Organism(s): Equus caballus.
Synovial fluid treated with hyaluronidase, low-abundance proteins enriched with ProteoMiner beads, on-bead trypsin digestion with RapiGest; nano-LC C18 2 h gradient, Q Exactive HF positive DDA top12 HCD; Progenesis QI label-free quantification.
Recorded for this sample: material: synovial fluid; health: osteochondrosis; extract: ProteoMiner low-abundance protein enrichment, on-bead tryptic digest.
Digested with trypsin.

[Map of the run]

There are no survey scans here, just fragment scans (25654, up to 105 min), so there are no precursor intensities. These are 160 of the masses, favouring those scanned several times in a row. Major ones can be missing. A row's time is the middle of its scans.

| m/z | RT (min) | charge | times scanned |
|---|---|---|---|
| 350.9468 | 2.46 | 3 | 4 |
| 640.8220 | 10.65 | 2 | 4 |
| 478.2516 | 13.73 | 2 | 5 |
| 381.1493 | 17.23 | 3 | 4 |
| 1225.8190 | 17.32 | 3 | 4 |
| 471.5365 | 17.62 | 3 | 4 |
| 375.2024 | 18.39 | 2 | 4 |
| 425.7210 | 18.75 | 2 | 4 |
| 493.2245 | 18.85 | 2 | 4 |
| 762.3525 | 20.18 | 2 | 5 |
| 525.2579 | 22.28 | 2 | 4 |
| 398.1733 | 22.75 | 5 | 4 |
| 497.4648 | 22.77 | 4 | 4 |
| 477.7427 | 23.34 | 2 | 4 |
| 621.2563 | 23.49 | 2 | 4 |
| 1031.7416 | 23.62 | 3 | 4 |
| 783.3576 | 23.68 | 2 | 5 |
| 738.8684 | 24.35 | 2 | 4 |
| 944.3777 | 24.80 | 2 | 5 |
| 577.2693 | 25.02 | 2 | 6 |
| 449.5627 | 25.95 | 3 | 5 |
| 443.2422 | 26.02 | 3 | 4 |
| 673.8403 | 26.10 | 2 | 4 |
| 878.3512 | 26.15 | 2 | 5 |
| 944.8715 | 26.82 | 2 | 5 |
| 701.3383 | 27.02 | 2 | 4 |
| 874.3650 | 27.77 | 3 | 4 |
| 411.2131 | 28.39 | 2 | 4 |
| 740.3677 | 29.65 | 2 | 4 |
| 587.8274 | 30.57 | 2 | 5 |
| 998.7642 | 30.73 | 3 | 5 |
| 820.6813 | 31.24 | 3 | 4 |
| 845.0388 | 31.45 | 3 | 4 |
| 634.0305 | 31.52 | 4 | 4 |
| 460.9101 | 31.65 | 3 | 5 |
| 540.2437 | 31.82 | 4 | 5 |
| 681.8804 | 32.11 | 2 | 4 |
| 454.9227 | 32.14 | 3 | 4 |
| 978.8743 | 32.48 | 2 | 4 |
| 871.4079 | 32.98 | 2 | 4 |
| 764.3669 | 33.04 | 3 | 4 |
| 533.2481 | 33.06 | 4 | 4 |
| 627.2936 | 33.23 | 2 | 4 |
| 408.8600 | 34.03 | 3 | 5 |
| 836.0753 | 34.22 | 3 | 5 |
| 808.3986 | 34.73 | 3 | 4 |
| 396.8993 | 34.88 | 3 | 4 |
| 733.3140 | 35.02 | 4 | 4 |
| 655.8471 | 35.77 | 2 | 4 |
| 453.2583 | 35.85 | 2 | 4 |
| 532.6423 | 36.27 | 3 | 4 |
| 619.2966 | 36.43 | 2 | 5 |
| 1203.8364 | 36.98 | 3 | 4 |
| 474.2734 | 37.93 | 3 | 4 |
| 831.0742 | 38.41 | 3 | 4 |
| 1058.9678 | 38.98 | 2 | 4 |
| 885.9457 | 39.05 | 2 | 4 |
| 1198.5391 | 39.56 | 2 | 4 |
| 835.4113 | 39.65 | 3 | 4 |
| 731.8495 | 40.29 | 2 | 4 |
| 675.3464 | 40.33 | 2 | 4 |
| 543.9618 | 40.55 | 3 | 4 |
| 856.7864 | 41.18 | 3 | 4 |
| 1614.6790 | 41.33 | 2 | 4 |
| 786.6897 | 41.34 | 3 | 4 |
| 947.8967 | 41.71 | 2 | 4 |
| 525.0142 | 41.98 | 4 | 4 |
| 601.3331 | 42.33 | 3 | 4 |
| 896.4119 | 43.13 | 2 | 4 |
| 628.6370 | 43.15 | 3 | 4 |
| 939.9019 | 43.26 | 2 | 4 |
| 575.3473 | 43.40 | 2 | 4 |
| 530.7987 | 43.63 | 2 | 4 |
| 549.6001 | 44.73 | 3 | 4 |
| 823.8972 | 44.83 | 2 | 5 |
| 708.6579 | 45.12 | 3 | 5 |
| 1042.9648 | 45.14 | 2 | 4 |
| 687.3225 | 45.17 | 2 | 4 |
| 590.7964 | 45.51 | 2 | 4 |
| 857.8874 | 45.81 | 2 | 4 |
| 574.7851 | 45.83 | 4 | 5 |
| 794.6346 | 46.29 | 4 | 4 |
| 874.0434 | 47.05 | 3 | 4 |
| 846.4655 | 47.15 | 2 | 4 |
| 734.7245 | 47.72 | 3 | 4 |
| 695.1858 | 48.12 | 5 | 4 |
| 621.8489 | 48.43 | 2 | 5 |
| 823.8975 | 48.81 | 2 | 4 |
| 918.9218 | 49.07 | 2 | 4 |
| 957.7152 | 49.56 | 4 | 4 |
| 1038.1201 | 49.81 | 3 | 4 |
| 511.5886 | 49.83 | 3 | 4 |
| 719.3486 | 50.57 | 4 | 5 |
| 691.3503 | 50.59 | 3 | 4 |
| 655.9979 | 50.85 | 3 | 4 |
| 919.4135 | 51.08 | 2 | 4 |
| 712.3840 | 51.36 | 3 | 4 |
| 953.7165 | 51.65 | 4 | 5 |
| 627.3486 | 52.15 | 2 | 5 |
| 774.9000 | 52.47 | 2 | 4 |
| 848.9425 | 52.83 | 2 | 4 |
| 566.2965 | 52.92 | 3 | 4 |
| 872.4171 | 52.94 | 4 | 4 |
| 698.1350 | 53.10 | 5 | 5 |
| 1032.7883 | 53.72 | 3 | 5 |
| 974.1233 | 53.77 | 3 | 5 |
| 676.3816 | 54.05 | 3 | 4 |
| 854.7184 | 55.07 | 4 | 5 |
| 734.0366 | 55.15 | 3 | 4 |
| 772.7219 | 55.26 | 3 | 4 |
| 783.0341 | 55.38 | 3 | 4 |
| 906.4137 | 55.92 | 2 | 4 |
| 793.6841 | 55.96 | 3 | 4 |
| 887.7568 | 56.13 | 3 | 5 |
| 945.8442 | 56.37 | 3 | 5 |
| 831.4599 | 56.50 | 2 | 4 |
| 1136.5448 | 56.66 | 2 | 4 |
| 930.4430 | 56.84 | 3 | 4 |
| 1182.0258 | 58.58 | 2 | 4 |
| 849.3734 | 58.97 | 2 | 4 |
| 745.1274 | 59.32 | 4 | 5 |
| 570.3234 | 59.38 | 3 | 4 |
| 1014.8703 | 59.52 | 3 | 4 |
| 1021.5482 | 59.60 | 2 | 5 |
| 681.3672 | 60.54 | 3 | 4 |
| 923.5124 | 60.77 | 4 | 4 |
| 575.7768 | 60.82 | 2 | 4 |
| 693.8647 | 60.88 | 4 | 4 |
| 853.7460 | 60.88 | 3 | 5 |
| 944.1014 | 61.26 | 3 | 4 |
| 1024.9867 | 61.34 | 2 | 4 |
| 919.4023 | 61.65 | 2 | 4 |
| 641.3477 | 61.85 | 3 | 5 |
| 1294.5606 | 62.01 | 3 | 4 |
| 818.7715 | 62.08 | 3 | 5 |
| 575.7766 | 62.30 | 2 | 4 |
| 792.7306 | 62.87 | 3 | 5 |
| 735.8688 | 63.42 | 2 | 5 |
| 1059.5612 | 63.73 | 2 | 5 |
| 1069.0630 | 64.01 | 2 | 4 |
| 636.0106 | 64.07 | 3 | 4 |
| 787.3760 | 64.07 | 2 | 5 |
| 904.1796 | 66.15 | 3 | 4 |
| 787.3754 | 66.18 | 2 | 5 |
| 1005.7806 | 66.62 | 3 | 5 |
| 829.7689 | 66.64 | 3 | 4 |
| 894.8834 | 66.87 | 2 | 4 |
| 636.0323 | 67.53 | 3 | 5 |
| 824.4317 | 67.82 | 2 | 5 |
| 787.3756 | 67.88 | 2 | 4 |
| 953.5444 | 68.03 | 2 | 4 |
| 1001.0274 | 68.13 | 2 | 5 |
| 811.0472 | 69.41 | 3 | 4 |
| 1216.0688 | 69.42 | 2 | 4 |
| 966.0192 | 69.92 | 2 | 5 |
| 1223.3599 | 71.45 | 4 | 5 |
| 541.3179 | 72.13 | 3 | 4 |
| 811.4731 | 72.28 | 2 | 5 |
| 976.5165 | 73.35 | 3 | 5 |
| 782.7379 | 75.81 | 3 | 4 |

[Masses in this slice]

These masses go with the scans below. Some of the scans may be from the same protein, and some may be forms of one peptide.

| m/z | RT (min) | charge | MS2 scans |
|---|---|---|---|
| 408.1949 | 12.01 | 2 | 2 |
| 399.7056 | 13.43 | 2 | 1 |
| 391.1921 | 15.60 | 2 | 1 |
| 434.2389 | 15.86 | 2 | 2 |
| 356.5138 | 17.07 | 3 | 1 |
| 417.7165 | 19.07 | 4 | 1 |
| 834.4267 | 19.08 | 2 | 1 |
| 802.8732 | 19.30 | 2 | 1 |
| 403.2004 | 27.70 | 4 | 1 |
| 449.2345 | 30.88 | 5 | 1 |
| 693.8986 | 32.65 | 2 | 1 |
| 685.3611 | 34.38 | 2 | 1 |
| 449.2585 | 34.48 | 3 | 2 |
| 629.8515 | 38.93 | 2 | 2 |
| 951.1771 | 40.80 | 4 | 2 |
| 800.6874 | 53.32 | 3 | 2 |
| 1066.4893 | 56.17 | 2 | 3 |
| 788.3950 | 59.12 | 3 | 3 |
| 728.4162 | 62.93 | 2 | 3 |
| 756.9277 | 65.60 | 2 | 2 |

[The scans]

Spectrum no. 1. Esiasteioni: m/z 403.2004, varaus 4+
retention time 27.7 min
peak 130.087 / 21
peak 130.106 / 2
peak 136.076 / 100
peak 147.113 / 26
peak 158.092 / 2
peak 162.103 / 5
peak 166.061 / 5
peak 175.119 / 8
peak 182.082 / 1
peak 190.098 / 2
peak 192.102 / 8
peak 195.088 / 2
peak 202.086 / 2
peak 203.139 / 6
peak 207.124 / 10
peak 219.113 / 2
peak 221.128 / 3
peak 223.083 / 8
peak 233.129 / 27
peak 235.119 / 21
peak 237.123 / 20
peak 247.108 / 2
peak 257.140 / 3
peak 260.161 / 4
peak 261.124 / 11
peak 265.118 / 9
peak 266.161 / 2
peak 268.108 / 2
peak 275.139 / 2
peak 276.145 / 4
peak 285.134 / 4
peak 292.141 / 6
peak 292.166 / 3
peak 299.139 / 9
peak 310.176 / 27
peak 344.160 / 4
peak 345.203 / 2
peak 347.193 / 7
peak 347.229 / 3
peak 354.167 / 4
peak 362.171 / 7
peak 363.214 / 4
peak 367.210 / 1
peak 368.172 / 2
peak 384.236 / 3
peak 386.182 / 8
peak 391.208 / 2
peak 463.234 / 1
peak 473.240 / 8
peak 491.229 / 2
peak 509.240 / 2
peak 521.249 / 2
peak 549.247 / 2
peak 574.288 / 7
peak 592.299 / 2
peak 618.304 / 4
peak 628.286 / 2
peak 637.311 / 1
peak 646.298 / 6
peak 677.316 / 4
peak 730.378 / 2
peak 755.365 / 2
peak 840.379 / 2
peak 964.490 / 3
Fragment assignments: 147.113: y1 +K, 310.176: y2 +Y, 473.240: y3 +Y, 237.123: y3^2, 574.288: y4 +T, 730.378: y6 +GV, 964.490: y8 +PH, 261.124: b2 +PY, 362.171: b3 +T, 509.240: b4 +F, 646.298: b5 +H, 130.087: y1-17, 292.166: y2-18, 344.160: b3-18, 491.229: b4-18, 628.286: b5-18, 233.129: a2, 618.304: a5, 195.088: internal HG, 207.124: internal HP-28, 235.119: internal HP, 247.108: internal YT-18, 257.140: internal FH-28, 265.118: internal YT, 285.134: internal FH, 292.141: internal PHG, 368.172: internal TFH-18, 386.182: internal TFH, 391.208: internal PHGV, 549.247: internal YTFH, 136.076: immonium Y
What it could be:
1. PYTFHPHGVTYYK, secure, 99%
From: Ceruloplasmin (CP, F6PQ46)

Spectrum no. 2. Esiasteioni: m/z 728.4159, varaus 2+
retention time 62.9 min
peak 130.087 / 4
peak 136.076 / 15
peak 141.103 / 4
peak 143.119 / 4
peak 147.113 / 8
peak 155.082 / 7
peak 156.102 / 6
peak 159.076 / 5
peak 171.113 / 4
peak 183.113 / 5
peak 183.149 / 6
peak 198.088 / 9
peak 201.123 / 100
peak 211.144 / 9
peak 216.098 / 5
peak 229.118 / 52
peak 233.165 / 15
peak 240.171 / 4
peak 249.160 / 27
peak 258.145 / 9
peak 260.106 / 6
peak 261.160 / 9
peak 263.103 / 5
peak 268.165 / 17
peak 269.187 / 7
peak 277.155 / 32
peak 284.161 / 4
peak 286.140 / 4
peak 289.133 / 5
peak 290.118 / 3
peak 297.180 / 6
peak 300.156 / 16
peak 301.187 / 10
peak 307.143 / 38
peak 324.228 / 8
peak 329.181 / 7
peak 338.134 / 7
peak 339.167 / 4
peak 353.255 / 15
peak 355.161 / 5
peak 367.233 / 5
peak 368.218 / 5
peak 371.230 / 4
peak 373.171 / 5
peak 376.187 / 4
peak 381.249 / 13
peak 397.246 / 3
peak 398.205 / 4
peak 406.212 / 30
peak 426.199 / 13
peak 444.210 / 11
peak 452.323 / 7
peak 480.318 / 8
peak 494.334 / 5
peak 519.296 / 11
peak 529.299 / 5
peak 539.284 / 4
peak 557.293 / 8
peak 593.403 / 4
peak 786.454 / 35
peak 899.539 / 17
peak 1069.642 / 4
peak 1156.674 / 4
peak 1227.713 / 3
Fragment assignments: 147.113: y1 +K, 307.143: y2 +C[+57.0215], 406.212: y3 +V, 519.296: y4 +I, 786.454: y7 +GPL, 899.539: y8 +I, 1069.642: y10 +GL, 1156.674: y11 +S, 1227.713: y12 +A, 229.118: b2 +DI, 300.156: b3 +A, 444.210: b5 +SG, 557.293: b6 +L, 130.087: y1-17, 289.133: y2-18, 290.118: y2-17, 426.199: b5-18, 539.284: b6-18, 201.123: a2, 529.299: a6, 143.119: internal GL-28, 155.082: internal GP, 159.076: internal AS, 171.113: internal GL, 183.149: internal PL-28, 198.088: internal ASG-18, 211.144: internal PL, 216.098: internal ASG, 258.145: internal SGL, 260.106: internal VC[+57.0215], 268.165: internal IGP, 324.228: internal PLI, 329.181: internal IASG, 371.230: internal SGLI, 381.249: internal LIGP
What it could be:
1. DIASGLIGPLIVC[+57.0215]K, secure, 99%
From: Ceruloplasmin (CP, F6PQ46)

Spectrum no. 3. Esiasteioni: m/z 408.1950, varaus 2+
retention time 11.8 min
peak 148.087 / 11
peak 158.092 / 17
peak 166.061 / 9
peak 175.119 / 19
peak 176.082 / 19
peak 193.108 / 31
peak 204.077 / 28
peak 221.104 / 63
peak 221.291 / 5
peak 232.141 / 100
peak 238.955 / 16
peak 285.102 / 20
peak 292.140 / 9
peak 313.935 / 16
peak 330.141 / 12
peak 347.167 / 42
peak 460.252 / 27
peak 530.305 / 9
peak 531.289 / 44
Fragment assignments: 175.119: y1 +R, 232.141: y2 +G, 347.167: y3 +N[+0.9840], 460.252: y4 +I, 531.289: y5 +A, 285.102: b2 +M[+15.9949]H, 158.092: y1-17, 330.141: y3-17, 221.104: b2-64, 292.140: b3-64
What it could be:
1. M[+15.9949]HAIN[+0.9840]GR, probable, 95%
From: Ceruloplasmin (CP, F6PQ46)

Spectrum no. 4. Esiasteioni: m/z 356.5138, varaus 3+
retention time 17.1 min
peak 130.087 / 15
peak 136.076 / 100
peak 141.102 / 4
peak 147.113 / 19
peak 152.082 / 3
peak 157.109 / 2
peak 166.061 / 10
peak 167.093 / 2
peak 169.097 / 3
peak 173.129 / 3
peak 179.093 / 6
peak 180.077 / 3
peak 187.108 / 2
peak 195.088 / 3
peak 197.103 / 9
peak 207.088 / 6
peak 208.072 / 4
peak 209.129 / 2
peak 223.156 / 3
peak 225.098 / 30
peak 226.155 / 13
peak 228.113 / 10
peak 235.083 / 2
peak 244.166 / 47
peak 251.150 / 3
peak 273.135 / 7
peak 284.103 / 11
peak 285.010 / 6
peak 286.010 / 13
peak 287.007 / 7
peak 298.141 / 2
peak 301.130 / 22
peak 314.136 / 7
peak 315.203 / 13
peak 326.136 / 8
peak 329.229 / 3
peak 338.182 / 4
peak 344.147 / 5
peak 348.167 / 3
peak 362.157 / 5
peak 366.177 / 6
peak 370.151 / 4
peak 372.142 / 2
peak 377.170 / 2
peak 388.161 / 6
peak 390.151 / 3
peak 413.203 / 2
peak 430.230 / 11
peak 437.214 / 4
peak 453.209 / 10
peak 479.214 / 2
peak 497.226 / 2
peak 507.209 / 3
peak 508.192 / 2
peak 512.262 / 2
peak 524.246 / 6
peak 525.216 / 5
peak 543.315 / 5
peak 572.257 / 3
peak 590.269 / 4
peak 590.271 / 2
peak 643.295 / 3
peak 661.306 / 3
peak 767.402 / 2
Fragment assignments: 147.113: y1 +K, 244.166: y2 +P, 315.203: y3 +A, 430.230: y4 +D, 543.315: y5 +I, 767.402: y7 +SH, 301.130: b2 +YH, 388.161: b3 +S, 525.216: b4 +H, 377.170: b6^2 +ID, 130.087: y1-17, 226.155: y2-18, 413.203: y4-17, 370.151: b3-18, 507.209: b4-18, 273.135: a2, 497.226: a4, 141.102: internal AP-28, 169.097: internal AP, 197.103: internal HS-28, 207.088: internal HS-18, 223.156: internal HI-28, 225.098: internal HS, 251.150: internal HI, 338.182: internal SHI, 344.147: internal HSH-18, 362.157: internal HSH, 366.177: internal HID, 437.214: internal HIDA, 453.209: internal SHID, 136.076: immonium Y
What it could be:
1. YHSHIDAPK, secure, 99%
From: Ceruloplasmin (CP, F6PQ46)

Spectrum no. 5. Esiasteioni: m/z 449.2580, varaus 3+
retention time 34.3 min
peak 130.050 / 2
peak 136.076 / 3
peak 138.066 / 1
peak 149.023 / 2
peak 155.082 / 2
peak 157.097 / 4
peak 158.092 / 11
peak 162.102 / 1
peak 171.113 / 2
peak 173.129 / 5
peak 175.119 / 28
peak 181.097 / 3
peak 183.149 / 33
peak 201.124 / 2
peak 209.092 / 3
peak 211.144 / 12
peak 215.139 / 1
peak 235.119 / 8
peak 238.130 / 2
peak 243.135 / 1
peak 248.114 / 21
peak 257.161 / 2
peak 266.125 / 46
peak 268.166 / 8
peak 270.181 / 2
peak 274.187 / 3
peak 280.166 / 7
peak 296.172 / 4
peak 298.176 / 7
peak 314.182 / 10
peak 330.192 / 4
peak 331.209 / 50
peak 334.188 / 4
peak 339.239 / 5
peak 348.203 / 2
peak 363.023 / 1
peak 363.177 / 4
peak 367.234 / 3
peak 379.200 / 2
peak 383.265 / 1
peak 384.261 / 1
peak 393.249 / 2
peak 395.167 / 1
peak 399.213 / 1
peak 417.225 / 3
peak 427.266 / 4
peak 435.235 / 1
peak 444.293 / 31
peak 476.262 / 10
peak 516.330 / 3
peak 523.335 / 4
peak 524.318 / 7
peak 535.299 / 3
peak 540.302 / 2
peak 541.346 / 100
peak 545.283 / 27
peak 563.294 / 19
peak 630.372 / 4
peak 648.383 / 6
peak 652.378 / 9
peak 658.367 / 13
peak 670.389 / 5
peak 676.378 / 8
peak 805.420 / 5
Fragment assignments: 175.119: y1 +R, 274.187: y2 +V, 331.209: y3 +G, 444.293: y4 +I, 541.346: y5 +P, 670.389: y6 +E, 266.125: b3 +GAH, 363.177: b4 +P, 476.262: b5 +L, 563.294: b6 +S, 676.378: b7 +I, 805.420: b8 +E, 158.092: y1-17, 257.161: y2-17, 314.182: y3-17, 427.266: y4-17, 524.318: y5-17, 652.378: y6-18, 248.114: b3-18, 545.283: b6-18, 658.367: b7-18, 238.130: a3, 535.299: a6, 648.383: a7, 157.097: internal GV, 171.113: internal IG, 173.129: internal LS-28, 183.149: internal PL-28, 201.124: internal LS, 211.144: internal PL, 215.139: internal IE-28, 235.119: internal HP, 243.135: internal IE, 268.166: internal PIG, 270.181: internal IGV, 280.166: internal PLS-18, 298.176: internal PLS, 348.203: internal HPL, 367.234: internal PIGV, 435.235: internal HPLS, 540.302: internal PLSIE
What it could be:
1. GAHPLSIEPIGVR, secure, 99%
From: Ceruloplasmin (CP, F6PQ46)

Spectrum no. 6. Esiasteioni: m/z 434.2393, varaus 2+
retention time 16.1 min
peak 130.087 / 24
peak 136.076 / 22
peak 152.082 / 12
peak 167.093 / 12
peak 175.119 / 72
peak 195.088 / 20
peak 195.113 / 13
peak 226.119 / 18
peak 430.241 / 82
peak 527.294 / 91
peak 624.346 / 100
Fragment assignments: 175.119: y1 +R, 430.241: y4 +PSA, 527.294: y5 +P, 624.346: y6 +P, 226.119: b3-18, 195.113: internal PP
What it could be:
1. GSVPPPSAR, secure, 99%
From: Ceruloplasmin (CP, F6PQ46)

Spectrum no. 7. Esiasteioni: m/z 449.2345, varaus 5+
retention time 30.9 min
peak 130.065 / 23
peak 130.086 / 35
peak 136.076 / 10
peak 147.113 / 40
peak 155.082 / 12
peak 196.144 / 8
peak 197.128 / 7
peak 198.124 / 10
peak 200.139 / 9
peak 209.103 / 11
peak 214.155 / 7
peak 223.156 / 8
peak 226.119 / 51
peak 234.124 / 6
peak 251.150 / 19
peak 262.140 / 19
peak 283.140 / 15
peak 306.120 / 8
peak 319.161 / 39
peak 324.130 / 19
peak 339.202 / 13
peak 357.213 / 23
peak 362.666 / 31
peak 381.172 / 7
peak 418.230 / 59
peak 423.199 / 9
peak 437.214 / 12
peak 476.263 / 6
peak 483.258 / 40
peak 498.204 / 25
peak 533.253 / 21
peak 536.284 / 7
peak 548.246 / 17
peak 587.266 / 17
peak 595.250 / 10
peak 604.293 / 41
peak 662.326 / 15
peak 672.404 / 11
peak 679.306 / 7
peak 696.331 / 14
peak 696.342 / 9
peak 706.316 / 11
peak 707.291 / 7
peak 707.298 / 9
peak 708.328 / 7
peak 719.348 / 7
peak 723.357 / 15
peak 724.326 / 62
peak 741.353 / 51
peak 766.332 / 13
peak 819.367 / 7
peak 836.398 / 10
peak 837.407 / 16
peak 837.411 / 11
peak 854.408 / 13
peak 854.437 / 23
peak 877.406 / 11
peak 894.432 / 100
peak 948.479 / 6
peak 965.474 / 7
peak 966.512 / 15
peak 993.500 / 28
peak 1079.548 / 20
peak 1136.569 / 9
Fragment assignments: 147.113: y1 +K, 262.140: y2 +D, 319.161: y3 +G, 418.230: y4 +V, 533.253: y5 +D, 604.293: y6 +A, 741.353: y7 +H, 854.437: y8 +L, 1079.548: y10 +PQ, 1136.569: y11 +G, 200.139: b2 +KA, 587.266: b5 +EEE, 724.326: b6 +H, 362.666: b6^2, 837.411: b7 +L, 894.432: b8 +G, 993.500: b9 +V, 130.086: y1-17, 965.474: y9-17, 948.479: y18-18^2, 706.316: b6-18, 707.298: b6-17, 877.406: b8-17, 696.331: a6, 155.082: internal GP, 198.124: internal PQ-28, 209.103: internal HA, 223.156: internal HL-28, 226.119: internal PQ, 251.150: internal HL, 283.140: internal GPQ, 324.130: internal HAD, 339.202: internal PQL, 423.199: internal HADV, 437.214: internal EHLG, 476.263: internal PQLH, 662.326: internal PQLHAD
What it could be:
1. KAEEEHLGVLGPQLHADVGDK, secure, 99%
From: Ceruloplasmin (CP, F6PQ46)

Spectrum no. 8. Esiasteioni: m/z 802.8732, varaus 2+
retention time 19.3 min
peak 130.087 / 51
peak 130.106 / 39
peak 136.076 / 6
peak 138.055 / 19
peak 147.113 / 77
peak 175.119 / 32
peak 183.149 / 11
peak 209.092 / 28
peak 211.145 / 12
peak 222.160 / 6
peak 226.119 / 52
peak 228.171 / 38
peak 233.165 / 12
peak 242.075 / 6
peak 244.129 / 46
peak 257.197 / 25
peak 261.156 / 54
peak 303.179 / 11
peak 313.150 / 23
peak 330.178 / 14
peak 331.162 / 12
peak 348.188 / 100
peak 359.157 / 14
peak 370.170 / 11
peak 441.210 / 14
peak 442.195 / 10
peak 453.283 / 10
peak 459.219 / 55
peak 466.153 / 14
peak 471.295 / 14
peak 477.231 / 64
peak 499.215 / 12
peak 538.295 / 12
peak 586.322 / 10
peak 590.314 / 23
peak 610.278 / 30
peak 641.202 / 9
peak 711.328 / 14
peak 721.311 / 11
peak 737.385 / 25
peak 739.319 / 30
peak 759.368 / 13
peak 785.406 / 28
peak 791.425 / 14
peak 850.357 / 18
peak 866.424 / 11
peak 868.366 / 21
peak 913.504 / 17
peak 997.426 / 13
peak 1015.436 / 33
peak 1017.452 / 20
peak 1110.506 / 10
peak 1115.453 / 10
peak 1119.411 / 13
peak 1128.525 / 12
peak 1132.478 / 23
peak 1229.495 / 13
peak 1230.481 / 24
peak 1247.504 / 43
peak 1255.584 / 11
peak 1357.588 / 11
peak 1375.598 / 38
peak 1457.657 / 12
Fragment assignments: 147.113: y1 +K, 261.156: y2 +N, 348.188: y3 +S, 477.231: y4 +E, 590.314: y5 +I, 737.385: y6 +F, 866.424: y7 +E, 1110.506: y9 +DE, 228.171: b2 +VK, 610.278: b5 +KD[+23.9581]D, 739.319: b6 +E, 370.170: b6^2, 868.366: b7 +E, 1015.436: b8 +F, 1128.525: b9 +I, 130.087: y1-17, 244.129: y2-17, 330.178: y3-18, 331.162: y3-17, 459.219: y4-18, 211.145: b2-17, 721.311: b6-18, 850.357: b7-18, 997.426: b8-18, 499.215: b8-18^2, 711.328: a6, 257.197: internal KK
What it could be:
1. VKKDDEEFIESNK with an aluminium ion in place of three protons (+23.958 Da) (unlocalised), probable, 90%
From: Ceruloplasmin (CP, F6PQ46)

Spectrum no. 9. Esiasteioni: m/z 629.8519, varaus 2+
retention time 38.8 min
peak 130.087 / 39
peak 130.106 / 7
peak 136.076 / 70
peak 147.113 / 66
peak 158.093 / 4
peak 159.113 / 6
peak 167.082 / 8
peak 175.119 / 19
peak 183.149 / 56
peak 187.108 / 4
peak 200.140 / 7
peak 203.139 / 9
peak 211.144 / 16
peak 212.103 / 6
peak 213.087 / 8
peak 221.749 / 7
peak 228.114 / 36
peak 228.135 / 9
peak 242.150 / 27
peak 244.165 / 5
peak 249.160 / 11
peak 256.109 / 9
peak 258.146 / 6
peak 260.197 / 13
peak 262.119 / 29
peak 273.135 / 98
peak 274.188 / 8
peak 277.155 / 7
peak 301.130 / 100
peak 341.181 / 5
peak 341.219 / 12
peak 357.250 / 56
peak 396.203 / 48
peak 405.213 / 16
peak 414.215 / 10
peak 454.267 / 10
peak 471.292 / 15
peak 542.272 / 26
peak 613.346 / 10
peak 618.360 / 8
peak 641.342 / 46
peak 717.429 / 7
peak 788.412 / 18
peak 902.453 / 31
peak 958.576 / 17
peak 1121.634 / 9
Fragment assignments: 147.113: y1 +K, 260.197: y2 +I, 357.250: y3 +P, 471.292: y4 +N, 618.360: y5 +F, 717.429: y6 +V, 958.576: y8 +LQ, 1121.634: y9 +Y, 301.130: b2 +HY, 414.215: b3 +L, 542.272: b4 +Q, 641.342: b5 +V, 788.412: b6 +F, 902.453: b7 +N, 130.087: y1-17, 454.267: y4-17, 396.203: b3-18, 273.135: a2, 613.346: a5, 183.149: internal PI-28, 200.140: internal QV-28, 211.144: internal PI, 212.103: internal NP, 228.135: internal QV, 242.150: internal LQ, 249.160: internal YL-28, 262.119: internal FN, 277.155: internal YL, 341.219: internal LQV, 405.213: internal YLQ, 136.076: immonium Y
What it could be:
1. HYLQVFNPIK, secure, 99%
From: Ceruloplasmin (CP, F6PQ46)

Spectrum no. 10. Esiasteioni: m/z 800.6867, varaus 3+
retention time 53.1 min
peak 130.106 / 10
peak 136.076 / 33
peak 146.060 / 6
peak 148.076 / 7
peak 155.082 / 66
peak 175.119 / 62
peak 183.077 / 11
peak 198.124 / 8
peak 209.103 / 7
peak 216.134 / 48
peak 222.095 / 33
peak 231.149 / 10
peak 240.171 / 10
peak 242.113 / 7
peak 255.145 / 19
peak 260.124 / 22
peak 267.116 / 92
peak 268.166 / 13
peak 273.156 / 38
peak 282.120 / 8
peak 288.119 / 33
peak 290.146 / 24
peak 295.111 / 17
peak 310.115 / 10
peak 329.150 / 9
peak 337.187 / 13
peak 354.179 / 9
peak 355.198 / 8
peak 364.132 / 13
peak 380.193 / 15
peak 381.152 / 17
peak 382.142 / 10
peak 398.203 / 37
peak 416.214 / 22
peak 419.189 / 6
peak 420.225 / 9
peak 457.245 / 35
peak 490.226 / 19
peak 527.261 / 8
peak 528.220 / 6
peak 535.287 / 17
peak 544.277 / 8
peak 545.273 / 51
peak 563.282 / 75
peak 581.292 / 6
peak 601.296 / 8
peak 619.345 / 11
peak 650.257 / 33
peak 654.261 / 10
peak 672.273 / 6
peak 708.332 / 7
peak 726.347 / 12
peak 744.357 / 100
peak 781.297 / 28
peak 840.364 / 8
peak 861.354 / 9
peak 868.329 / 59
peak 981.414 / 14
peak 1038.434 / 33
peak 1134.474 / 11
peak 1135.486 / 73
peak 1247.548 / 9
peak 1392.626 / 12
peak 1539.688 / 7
Fragment assignments: 175.119: y1 +R, 290.146: y2 +D, 419.189: y3 +E, 490.226: y4 +A, 650.257: y5 +C[+57.0215], 781.297: y6 +M, 868.329: y7 +S, 981.414: y8 +L, 1038.434: y9 +G, 1135.486: y10 +P, 1392.626: y13 +GSL, 1539.688: y14 +F, 295.111: b2 +MY, 382.142: b3 +S, 861.354: b8, 364.132: b3-18, 1134.474: b11-18, 1247.548: b12-18, 267.116: a2, 268.166: internal LPG, 310.115: internal N[+0.9840]GH, 355.198: internal GSLP, 381.152: internal N[+0.9840]GHA, 136.076: immonium Y
What it could be:
1. MYSVN[+0.9840]GHAFGSLPGLSMC[+57.0215]AEDR, probable, 90%
From: Ceruloplasmin (CP, F6PQ46)

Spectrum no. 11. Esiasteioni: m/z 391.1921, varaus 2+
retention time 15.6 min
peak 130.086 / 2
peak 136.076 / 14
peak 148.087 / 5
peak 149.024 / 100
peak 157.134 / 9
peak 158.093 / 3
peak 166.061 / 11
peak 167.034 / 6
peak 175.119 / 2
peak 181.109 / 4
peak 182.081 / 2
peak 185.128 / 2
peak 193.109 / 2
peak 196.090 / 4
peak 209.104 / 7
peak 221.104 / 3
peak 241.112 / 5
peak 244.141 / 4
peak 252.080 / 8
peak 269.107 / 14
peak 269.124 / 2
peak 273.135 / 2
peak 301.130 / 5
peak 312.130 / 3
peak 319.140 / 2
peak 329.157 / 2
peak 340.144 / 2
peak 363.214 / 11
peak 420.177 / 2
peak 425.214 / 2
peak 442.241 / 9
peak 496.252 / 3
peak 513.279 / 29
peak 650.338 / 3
Fragment assignments: 175.119: y1 +R, 329.157: y3 +N[-17.0265]G, 442.241: y4 +I, 513.279: y5 +A, 650.338: y6 +H, 269.107: b2 +MH, 340.144: b3 +A, 158.093: y1-17, 312.130: y3-17, 425.214: y4-17, 496.252: y5-17, 241.112: a2
What it could be:
1. MHAIN[-17.0265]GR, favoured, 70%
2. another sequence or form, outside chance, 30%
From: Ceruloplasmin (CP, F6PQ46), if the peptide is right

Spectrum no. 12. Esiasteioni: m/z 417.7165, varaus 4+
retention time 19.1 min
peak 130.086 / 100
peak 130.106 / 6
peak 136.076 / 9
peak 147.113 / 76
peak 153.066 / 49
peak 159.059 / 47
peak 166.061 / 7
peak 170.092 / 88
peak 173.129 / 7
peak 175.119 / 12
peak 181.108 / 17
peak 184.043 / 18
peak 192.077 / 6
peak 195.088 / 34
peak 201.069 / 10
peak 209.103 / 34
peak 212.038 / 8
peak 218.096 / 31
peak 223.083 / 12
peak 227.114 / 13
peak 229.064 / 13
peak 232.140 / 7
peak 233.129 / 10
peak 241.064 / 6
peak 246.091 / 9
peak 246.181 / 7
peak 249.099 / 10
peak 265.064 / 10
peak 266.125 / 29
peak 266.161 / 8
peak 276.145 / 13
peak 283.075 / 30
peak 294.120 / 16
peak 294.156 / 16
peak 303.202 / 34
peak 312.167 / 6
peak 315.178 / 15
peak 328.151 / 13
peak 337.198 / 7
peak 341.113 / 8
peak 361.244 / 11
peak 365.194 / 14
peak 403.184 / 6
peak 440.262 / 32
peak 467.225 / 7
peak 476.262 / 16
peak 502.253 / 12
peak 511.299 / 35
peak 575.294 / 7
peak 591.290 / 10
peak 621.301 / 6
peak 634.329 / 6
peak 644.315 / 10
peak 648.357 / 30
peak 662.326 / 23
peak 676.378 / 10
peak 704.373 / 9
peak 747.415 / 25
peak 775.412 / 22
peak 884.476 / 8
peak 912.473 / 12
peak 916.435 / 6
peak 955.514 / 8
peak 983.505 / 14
Fragment assignments: 147.113: y1 +K, 246.181: y2 +V, 303.202: y3 +G, 440.262: y4 +H, 511.299: y5 +A, 648.357: y6 +H, 246.091: b2 +NM, 130.086: y1-17, 229.064: b2-17, 218.096: a2, 266.125: internal AHG, 294.156: internal HGV, 315.178: internal ASR, 365.194: internal AHGV, 403.184: internal HAHG, 136.076: immonium Y
What it could be:
1. NMASRPYSIHAHGVK, secure, 99%
From: Ceruloplasmin (CP, F6PQ46)

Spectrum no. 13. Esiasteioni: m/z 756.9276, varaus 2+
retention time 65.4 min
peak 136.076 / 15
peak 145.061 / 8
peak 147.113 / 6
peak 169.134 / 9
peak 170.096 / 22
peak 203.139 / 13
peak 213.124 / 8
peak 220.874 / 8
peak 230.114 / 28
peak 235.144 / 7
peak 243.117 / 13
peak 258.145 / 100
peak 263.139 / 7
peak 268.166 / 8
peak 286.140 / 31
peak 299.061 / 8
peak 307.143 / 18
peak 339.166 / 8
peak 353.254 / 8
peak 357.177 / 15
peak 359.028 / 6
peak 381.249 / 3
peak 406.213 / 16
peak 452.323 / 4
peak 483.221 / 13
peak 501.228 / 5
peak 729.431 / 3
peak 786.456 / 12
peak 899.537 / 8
Against scan 2, this peptide measures about 57.02 Da heavier. The peaks in common include scan 2's y1, y2, y3, y7 and y8. Shifted by that mass: that scan's b2 to 286.140, b3 to 357.177, b5 to 501.228.
Fragment assignments: 147.113: y1 +K, 307.143: y2 +C[+57.0215], 406.213: y3 +V, 729.431: y6 +PLI, 786.456: y7 +G, 899.537: y8 +I, 286.140: b2 +[+57.0215]-DI, 357.177: b3 +A, 501.228: b5 +SG, 339.166: b3-18, 483.221: b5-18, 145.061: a1, 258.145: a2, 268.166: internal IGP, 381.249: internal LIGP
What it could be:
1. [+57.0215]-DIASGLIGPLIVC[+57.0215]K, favoured, 70%
2. another sequence or form, outside chance, 30%
From: Ceruloplasmin (CP, F6PQ46), if the peptide is right

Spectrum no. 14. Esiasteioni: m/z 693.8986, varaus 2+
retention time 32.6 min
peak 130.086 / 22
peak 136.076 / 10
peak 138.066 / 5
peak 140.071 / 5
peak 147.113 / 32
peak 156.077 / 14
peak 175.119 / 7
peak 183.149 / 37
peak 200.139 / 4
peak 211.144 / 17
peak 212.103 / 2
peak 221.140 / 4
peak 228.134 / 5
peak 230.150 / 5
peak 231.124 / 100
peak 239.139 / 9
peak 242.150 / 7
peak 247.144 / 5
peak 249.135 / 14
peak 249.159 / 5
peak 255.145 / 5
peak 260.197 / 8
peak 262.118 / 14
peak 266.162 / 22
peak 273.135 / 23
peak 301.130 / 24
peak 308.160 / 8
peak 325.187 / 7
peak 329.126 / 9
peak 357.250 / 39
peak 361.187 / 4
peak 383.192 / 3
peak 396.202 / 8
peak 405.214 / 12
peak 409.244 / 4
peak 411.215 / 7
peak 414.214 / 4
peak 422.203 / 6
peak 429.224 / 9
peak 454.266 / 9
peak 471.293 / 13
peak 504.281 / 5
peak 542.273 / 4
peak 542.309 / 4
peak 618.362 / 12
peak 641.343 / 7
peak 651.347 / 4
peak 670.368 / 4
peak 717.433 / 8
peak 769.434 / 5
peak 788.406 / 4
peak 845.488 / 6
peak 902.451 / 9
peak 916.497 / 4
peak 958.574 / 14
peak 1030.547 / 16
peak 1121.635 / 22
Compared with scan 9, the neutral mass is about 128.09 Da heavier. Recurring here: that scan's y1, y2, y3, y4, y5, y6, y8 and y9. Shifted by that mass: scan 9's b2 to 429.224 (b3 here), b3 to 542.309 (b4 here), b4 to 670.368 (b5 here), b5 to 769.434 (b6 here), b6 to 916.497 (b7 here).
Fragment assignments: 147.113: y1 +K, 260.197: y2 +I, 357.250: y3 +P, 471.293: y4 +N, 618.362: y5 +F, 717.433: y6 +V, 845.488: y7 +Q, 958.574: y8 +L, 1121.635: y9 +Y, 266.162: b2 +KH, 429.224: b3 +Y, 542.309: b4 +L, 670.368: b5 +Q, 769.434: b6 +V, 916.497: b7 +F, 1030.547: b8 +N, 130.086: y1-17, 454.266: y4-17, 249.135: b2-17, 411.215: b3-18, 183.149: internal PI-28, 200.139: internal QV-28, 211.144: internal PI, 212.103: internal NP, 228.134: internal QV, 242.150: internal LQ, 247.144: internal VF, 262.118: internal FN, 273.135: internal HY-28, 301.130: internal HY, 325.187: internal NPI, 361.187: internal VFN, 405.214: internal YLQ, 414.214: internal HYL, 504.281: internal YLQV, 542.273: internal HYLQ, 136.076: immonium Y
What it could be:
1. KHYLQVFNPIK, secure, 99%
From: Ceruloplasmin (CP, F6PQ46)

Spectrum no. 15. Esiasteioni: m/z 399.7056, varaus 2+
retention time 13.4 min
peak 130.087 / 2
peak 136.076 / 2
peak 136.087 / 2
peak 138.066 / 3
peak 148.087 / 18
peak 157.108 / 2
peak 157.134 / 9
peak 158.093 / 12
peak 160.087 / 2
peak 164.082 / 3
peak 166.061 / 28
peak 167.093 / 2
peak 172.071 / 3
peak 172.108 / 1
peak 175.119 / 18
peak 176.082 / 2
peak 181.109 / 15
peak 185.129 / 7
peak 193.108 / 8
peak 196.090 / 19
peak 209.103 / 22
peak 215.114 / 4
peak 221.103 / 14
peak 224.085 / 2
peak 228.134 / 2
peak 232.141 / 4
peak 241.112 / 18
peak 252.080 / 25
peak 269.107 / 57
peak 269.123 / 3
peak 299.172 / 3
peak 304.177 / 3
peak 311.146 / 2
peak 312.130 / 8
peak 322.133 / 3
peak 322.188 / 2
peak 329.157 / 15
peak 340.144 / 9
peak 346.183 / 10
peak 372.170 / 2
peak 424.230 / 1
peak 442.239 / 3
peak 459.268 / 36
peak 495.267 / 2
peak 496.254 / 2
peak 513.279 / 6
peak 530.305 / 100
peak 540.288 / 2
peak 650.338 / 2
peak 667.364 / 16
Fragment assignments: 175.119: y1 +R, 232.141: y2 +G, 346.183: y3 +N, 459.268: y4 +I, 530.305: y5 +A, 667.364: y6 +H, 269.107: b2 +MH, 340.144: b3 +A, 157.108: y1-18, 158.093: y1-17, 215.114: y2-17, 329.157: y3-17, 442.239: y4-17, 513.279: y5-17, 650.338: y6-17, 322.133: b3-18, 241.112: a2, 157.134: internal AI-28, 172.071: internal NG, 181.109: internal HA-28, 185.129: internal AI, 209.103: internal HA, 228.134: internal IN, 299.172: internal AIN, 322.188: internal HAI
What it could be:
1. MHAINGR, secure, 99%
From: Ceruloplasmin (CP, F6PQ46)

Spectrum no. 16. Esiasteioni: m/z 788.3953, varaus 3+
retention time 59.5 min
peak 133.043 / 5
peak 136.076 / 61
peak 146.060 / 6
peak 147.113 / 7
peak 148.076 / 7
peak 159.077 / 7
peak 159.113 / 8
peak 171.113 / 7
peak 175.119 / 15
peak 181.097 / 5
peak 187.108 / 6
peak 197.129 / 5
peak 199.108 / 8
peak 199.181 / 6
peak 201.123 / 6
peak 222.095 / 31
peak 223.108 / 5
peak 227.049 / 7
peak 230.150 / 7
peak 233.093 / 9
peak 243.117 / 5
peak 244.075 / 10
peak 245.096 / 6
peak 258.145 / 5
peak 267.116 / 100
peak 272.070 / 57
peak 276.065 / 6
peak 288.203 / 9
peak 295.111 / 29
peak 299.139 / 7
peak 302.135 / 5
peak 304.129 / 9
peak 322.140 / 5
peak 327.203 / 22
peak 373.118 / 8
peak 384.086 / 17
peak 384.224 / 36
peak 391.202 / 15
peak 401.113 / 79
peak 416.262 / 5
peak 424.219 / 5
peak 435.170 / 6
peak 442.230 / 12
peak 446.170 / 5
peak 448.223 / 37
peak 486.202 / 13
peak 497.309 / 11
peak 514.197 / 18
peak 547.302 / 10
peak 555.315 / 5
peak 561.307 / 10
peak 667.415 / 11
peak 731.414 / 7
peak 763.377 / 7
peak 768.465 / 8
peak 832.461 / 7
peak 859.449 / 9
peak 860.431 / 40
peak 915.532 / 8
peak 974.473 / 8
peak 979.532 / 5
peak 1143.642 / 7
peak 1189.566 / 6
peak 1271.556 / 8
Fragment assignments: 147.113: y1 +K, 391.202: y3 +PM[+15.9949], 448.223: y4 +G, 561.307: y5 +I, 731.414: y7 +GL, 832.461: y8 +T, 979.532: y9 +F, 295.111: b2 +MY, 1271.556: b11, 230.150: y2-64, 327.203: y3-64, 384.224: y4-64, 497.309: y5-64, 667.415: y7-64, 768.465: y8-64, 915.532: y9-64, 1143.642: y11-64, 267.116: a2, 258.145: internal SAV, 304.129: internal YSA-18, 322.140: internal YSA, 442.230: internal DPTK, 555.315: internal PTKDI, 136.076: immonium Y
What it could be:
1. MYYSAVDPTKDIFTGLIGPM[+15.9949]K, probable, 90%
From: Ceruloplasmin (CP, F6PQ46)

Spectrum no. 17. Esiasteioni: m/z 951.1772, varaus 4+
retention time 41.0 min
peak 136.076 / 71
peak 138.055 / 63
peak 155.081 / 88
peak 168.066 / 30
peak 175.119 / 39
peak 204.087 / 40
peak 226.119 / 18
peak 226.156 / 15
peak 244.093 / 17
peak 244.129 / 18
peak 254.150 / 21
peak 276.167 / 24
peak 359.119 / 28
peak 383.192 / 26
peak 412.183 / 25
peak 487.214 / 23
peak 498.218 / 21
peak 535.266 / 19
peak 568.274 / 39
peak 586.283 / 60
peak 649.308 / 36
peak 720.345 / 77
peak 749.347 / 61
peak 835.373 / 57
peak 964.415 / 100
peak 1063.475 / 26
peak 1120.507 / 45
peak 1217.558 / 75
Fragment assignments: 175.119: y1 +R, 276.167: y2 +T, 535.266: y4 +C[+57.0215]V, 649.308: y5 +N, 720.345: y6 +A, 835.373: y7 +D, 964.415: y8 +E, 1063.475: y9 +V, 1120.507: y10 +G, 1217.558: y11 +P, 244.093: b2 +[+57.0215]-AD, 359.119: b3 +D, 487.214: b4 +K, 586.283: b5 +V, 749.347: b6 +Y, 568.274: b5-18, 155.081: internal PG, 244.129: internal DK, 254.150: internal PGV, 383.192: internal PGVE, 412.183: internal PGEQ, 498.218: internal PGVED, 136.076: immonium Y
What it could be:
1. [+57.0215]-ADDKVYPGEQYTYVMHASQEQSPGVEDANC[+57.0215]VTR, uncertain, 40%
2. another sequence or form, uncertain, 60%
From: Ceruloplasmin (CP, F6PQ46), if the peptide is right

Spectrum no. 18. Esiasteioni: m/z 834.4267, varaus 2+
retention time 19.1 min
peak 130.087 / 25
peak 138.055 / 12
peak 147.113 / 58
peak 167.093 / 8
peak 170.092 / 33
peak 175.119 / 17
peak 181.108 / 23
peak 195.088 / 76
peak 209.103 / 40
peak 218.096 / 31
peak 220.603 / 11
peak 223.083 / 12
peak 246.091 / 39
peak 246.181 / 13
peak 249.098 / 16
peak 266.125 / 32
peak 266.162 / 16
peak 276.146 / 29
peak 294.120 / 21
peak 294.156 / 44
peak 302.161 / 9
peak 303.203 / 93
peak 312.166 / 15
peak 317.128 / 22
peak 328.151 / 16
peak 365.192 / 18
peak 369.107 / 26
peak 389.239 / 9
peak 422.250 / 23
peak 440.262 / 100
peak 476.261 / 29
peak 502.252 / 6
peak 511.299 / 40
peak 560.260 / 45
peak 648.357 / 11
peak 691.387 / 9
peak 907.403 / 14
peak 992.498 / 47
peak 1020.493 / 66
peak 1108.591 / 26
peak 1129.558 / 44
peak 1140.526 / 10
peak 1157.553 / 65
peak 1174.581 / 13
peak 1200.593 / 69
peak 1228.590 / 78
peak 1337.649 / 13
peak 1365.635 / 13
The same neutral mass as scan 12, in a different charge state and at about the same time. The peaks in common include that scan's b2, y1, y2, y3, y4, y5 and y6.
Fragment assignments: 147.113: y1 +K, 246.181: y2 +V, 303.203: y3 +G, 440.262: y4 +H, 511.299: y5 +A, 648.357: y6 +H, 1108.591: y10, 246.091: b2 +NM, 317.128: b3 +A, 560.260: b5 +SR, 907.403: b8 +PYS, 1020.493: b9 +I, 1157.553: b10 +H, 1228.590: b11 +A, 130.087: y1-17, 422.250: y4-18, 1140.526: b10-17, 218.096: a2, 992.498: a9, 1129.558: a10, 1200.593: a11, 167.093: internal HG-28, 181.108: internal HA-28, 195.088: internal HG, 209.103: internal HA, 266.125: internal AHG, 294.156: internal HGV, 365.192: internal AHGV
What it could be:
1. NMASRPYSIHAHGVK, secure, 99%
From: Ceruloplasmin (CP, F6PQ46)

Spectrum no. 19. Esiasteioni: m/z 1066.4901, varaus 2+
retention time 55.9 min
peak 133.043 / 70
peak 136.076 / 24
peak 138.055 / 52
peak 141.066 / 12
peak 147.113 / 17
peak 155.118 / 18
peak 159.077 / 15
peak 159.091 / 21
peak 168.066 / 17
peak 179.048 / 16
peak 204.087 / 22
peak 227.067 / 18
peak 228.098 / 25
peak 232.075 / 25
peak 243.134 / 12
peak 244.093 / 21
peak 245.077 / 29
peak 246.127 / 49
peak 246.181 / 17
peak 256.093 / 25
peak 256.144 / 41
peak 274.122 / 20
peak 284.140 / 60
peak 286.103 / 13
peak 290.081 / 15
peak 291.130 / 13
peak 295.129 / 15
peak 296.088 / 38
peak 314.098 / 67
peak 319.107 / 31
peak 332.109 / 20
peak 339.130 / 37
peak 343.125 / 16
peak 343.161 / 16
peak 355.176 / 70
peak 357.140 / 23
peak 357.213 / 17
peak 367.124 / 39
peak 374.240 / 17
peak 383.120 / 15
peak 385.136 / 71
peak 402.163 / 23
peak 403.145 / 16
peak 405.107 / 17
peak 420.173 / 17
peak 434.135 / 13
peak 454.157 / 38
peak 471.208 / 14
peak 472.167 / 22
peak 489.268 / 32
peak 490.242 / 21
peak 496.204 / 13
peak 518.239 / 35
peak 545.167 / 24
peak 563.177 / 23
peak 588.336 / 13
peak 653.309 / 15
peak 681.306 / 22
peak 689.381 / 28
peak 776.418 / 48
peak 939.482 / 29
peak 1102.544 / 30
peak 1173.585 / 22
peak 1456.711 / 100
Fragment assignments: 147.113: y1 +K, 246.181: y2 +V, 374.240: y3 +Q, 489.268: y4 +D, 588.336: y5 +V, 689.381: y6 +T, 776.418: y7 +S, 939.482: y8 +Y, 1102.544: y9 +Y, 1173.585: y10 +A, 1456.711: y12 +PW, 245.077: b2 +ED, 332.109: b3 +S, 403.145: b4 +A, 563.177: b5 +C[+57.0215], 357.213: y3-17, 227.067: b2-18, 314.098: b3-18, 385.136: b4-18, 545.167: b5-18, 319.107: internal SAC[+57.0215], 343.161: internal VDQ, 355.176: internal PWA, 434.135: internal DSAC[+57.0215], 518.239: internal PWAY, 681.306: internal PWAYY, 133.043: immonium C(cam), 136.076: immonium Y, 159.091: immonium W
What it could be:
1. EDSAC[+57.0215]IPWAYYSTVDQVK, secure, 99%
From: Ceruloplasmin (CP, F6PQ46)

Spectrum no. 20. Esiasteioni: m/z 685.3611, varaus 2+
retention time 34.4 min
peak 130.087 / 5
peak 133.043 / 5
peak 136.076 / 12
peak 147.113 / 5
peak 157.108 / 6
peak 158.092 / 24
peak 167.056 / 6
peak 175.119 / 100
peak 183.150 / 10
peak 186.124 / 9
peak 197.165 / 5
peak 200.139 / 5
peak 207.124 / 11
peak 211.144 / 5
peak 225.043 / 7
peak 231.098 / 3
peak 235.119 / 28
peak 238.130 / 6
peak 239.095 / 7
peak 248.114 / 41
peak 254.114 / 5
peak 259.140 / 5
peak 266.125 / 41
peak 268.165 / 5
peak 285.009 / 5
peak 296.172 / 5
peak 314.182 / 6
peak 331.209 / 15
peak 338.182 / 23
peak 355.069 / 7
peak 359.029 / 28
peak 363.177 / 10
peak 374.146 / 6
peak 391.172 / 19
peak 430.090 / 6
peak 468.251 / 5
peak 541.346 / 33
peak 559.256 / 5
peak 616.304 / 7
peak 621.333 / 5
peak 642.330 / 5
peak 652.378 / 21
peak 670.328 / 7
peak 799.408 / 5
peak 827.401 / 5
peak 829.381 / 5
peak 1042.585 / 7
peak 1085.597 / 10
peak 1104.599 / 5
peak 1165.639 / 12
Compared with scan 5, this peptide measures about 23.96 Da heavier. The peaks in common include that scan's b3, b4, y1, y3 and y5. Moved by the same mass: scan 5's b8 to 829.381.
Fragment assignments: 175.119: y1 +R, 331.209: y3 +GV, 541.346: y5 +PI, 1104.599: y10, 621.333: y11^2 +H, 266.125: b3 +GAH, 363.177: b4 +P, 829.381: b8, 157.108: y1-18, 158.092: y1-17, 314.182: y3-17, 248.114: b3-18, 238.130: a3, 183.150: internal PL-28, 207.124: internal HP-28, 211.144: internal PL, 235.119: internal HP, 268.165: internal PIG
What it could be:
1. GAHPLSIEPIGVR, carrying an aluminium ion in place of three protons (+23.958 Da) at an undetermined site, probable, 90%
From: Ceruloplasmin (CP, F6PQ46)

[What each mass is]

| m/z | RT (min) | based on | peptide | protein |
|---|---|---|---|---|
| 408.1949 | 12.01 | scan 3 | M[+15.9949]HAIN[+0.9840]GR | Ceruloplasmin (F6PQ46) |
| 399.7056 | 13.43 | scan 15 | MHAINGR | Ceruloplasmin (F6PQ46) |
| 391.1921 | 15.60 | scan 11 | MHAIN[-17.0265]GR (uncertain) | Ceruloplasmin (F6PQ46), if the peptide is right |
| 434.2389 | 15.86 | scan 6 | GSVPPPSAR | Ceruloplasmin (F6PQ46) |
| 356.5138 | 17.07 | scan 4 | YHSHIDAPK | Ceruloplasmin (F6PQ46) |
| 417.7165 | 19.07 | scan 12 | NMASRPYSIHAHGVK | Ceruloplasmin (F6PQ46) |
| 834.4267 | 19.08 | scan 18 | NMASRPYSIHAHGVK | Ceruloplasmin (F6PQ46) |
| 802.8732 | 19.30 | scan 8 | VKKDDEEFIESNK with an aluminium ion in place of three protons (+23.958 Da); the site is not settled | Ceruloplasmin (F6PQ46) |
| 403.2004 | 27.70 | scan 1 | PYTFHPHGVTYYK | Ceruloplasmin (F6PQ46) |
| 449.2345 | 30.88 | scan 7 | KAEEEHLGVLGPQLHADVGDK | Ceruloplasmin (F6PQ46) |
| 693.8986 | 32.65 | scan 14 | KHYLQVFNPIK | Ceruloplasmin (F6PQ46) |
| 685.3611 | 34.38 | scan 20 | GAHPLSIEPIGVR with an aluminium ion in place of three protons (+23.958 Da); the site is not settled | Ceruloplasmin (F6PQ46) |
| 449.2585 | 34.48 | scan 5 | GAHPLSIEPIGVR | Ceruloplasmin (F6PQ46) |
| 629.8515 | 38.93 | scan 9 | HYLQVFNPIK | Ceruloplasmin (F6PQ46) |
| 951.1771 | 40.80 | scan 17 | [+57.0215]-ADDKVYPGEQYTYVMHASQEQSPGVEDANC[+57.0215]VTR (only a guess) | Ceruloplasmin (F6PQ46), if the peptide is right |
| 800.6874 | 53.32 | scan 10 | MYSVN[+0.9840]GHAFGSLPGLSMC[+57.0215]AEDR | Ceruloplasmin (F6PQ46) |
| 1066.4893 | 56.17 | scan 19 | EDSAC[+57.0215]IPWAYYSTVDQVK | Ceruloplasmin (F6PQ46) |
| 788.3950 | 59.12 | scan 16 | MYYSAVDPTKDIFTGLIGPM[+15.9949]K | Ceruloplasmin (F6PQ46) |
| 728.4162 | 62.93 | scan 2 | DIASGLIGPLIVC[+57.0215]K | Ceruloplasmin (F6PQ46) |
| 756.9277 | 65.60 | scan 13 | [+57.0215]-DIASGLIGPLIVC[+57.0215]K (uncertain) | Ceruloplasmin (F6PQ46), if the peptide is right |

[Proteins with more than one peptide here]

- Scans 1, 2, 3, 4, 5, 6, 7, 8, 9, 10, 12, 14, 15, 16, 18, 19 and 20: 14 peptides of Ceruloplasmin (CP, F6PQ46). These scans cover residues 115-127, 178-200, 258-279, 468-480, 499-507, 537-557, 799-819, 826-840, 868-885, 900-910 and 943-962 of its 1066 residues. Scans 11, 13 and 17 may belong here too.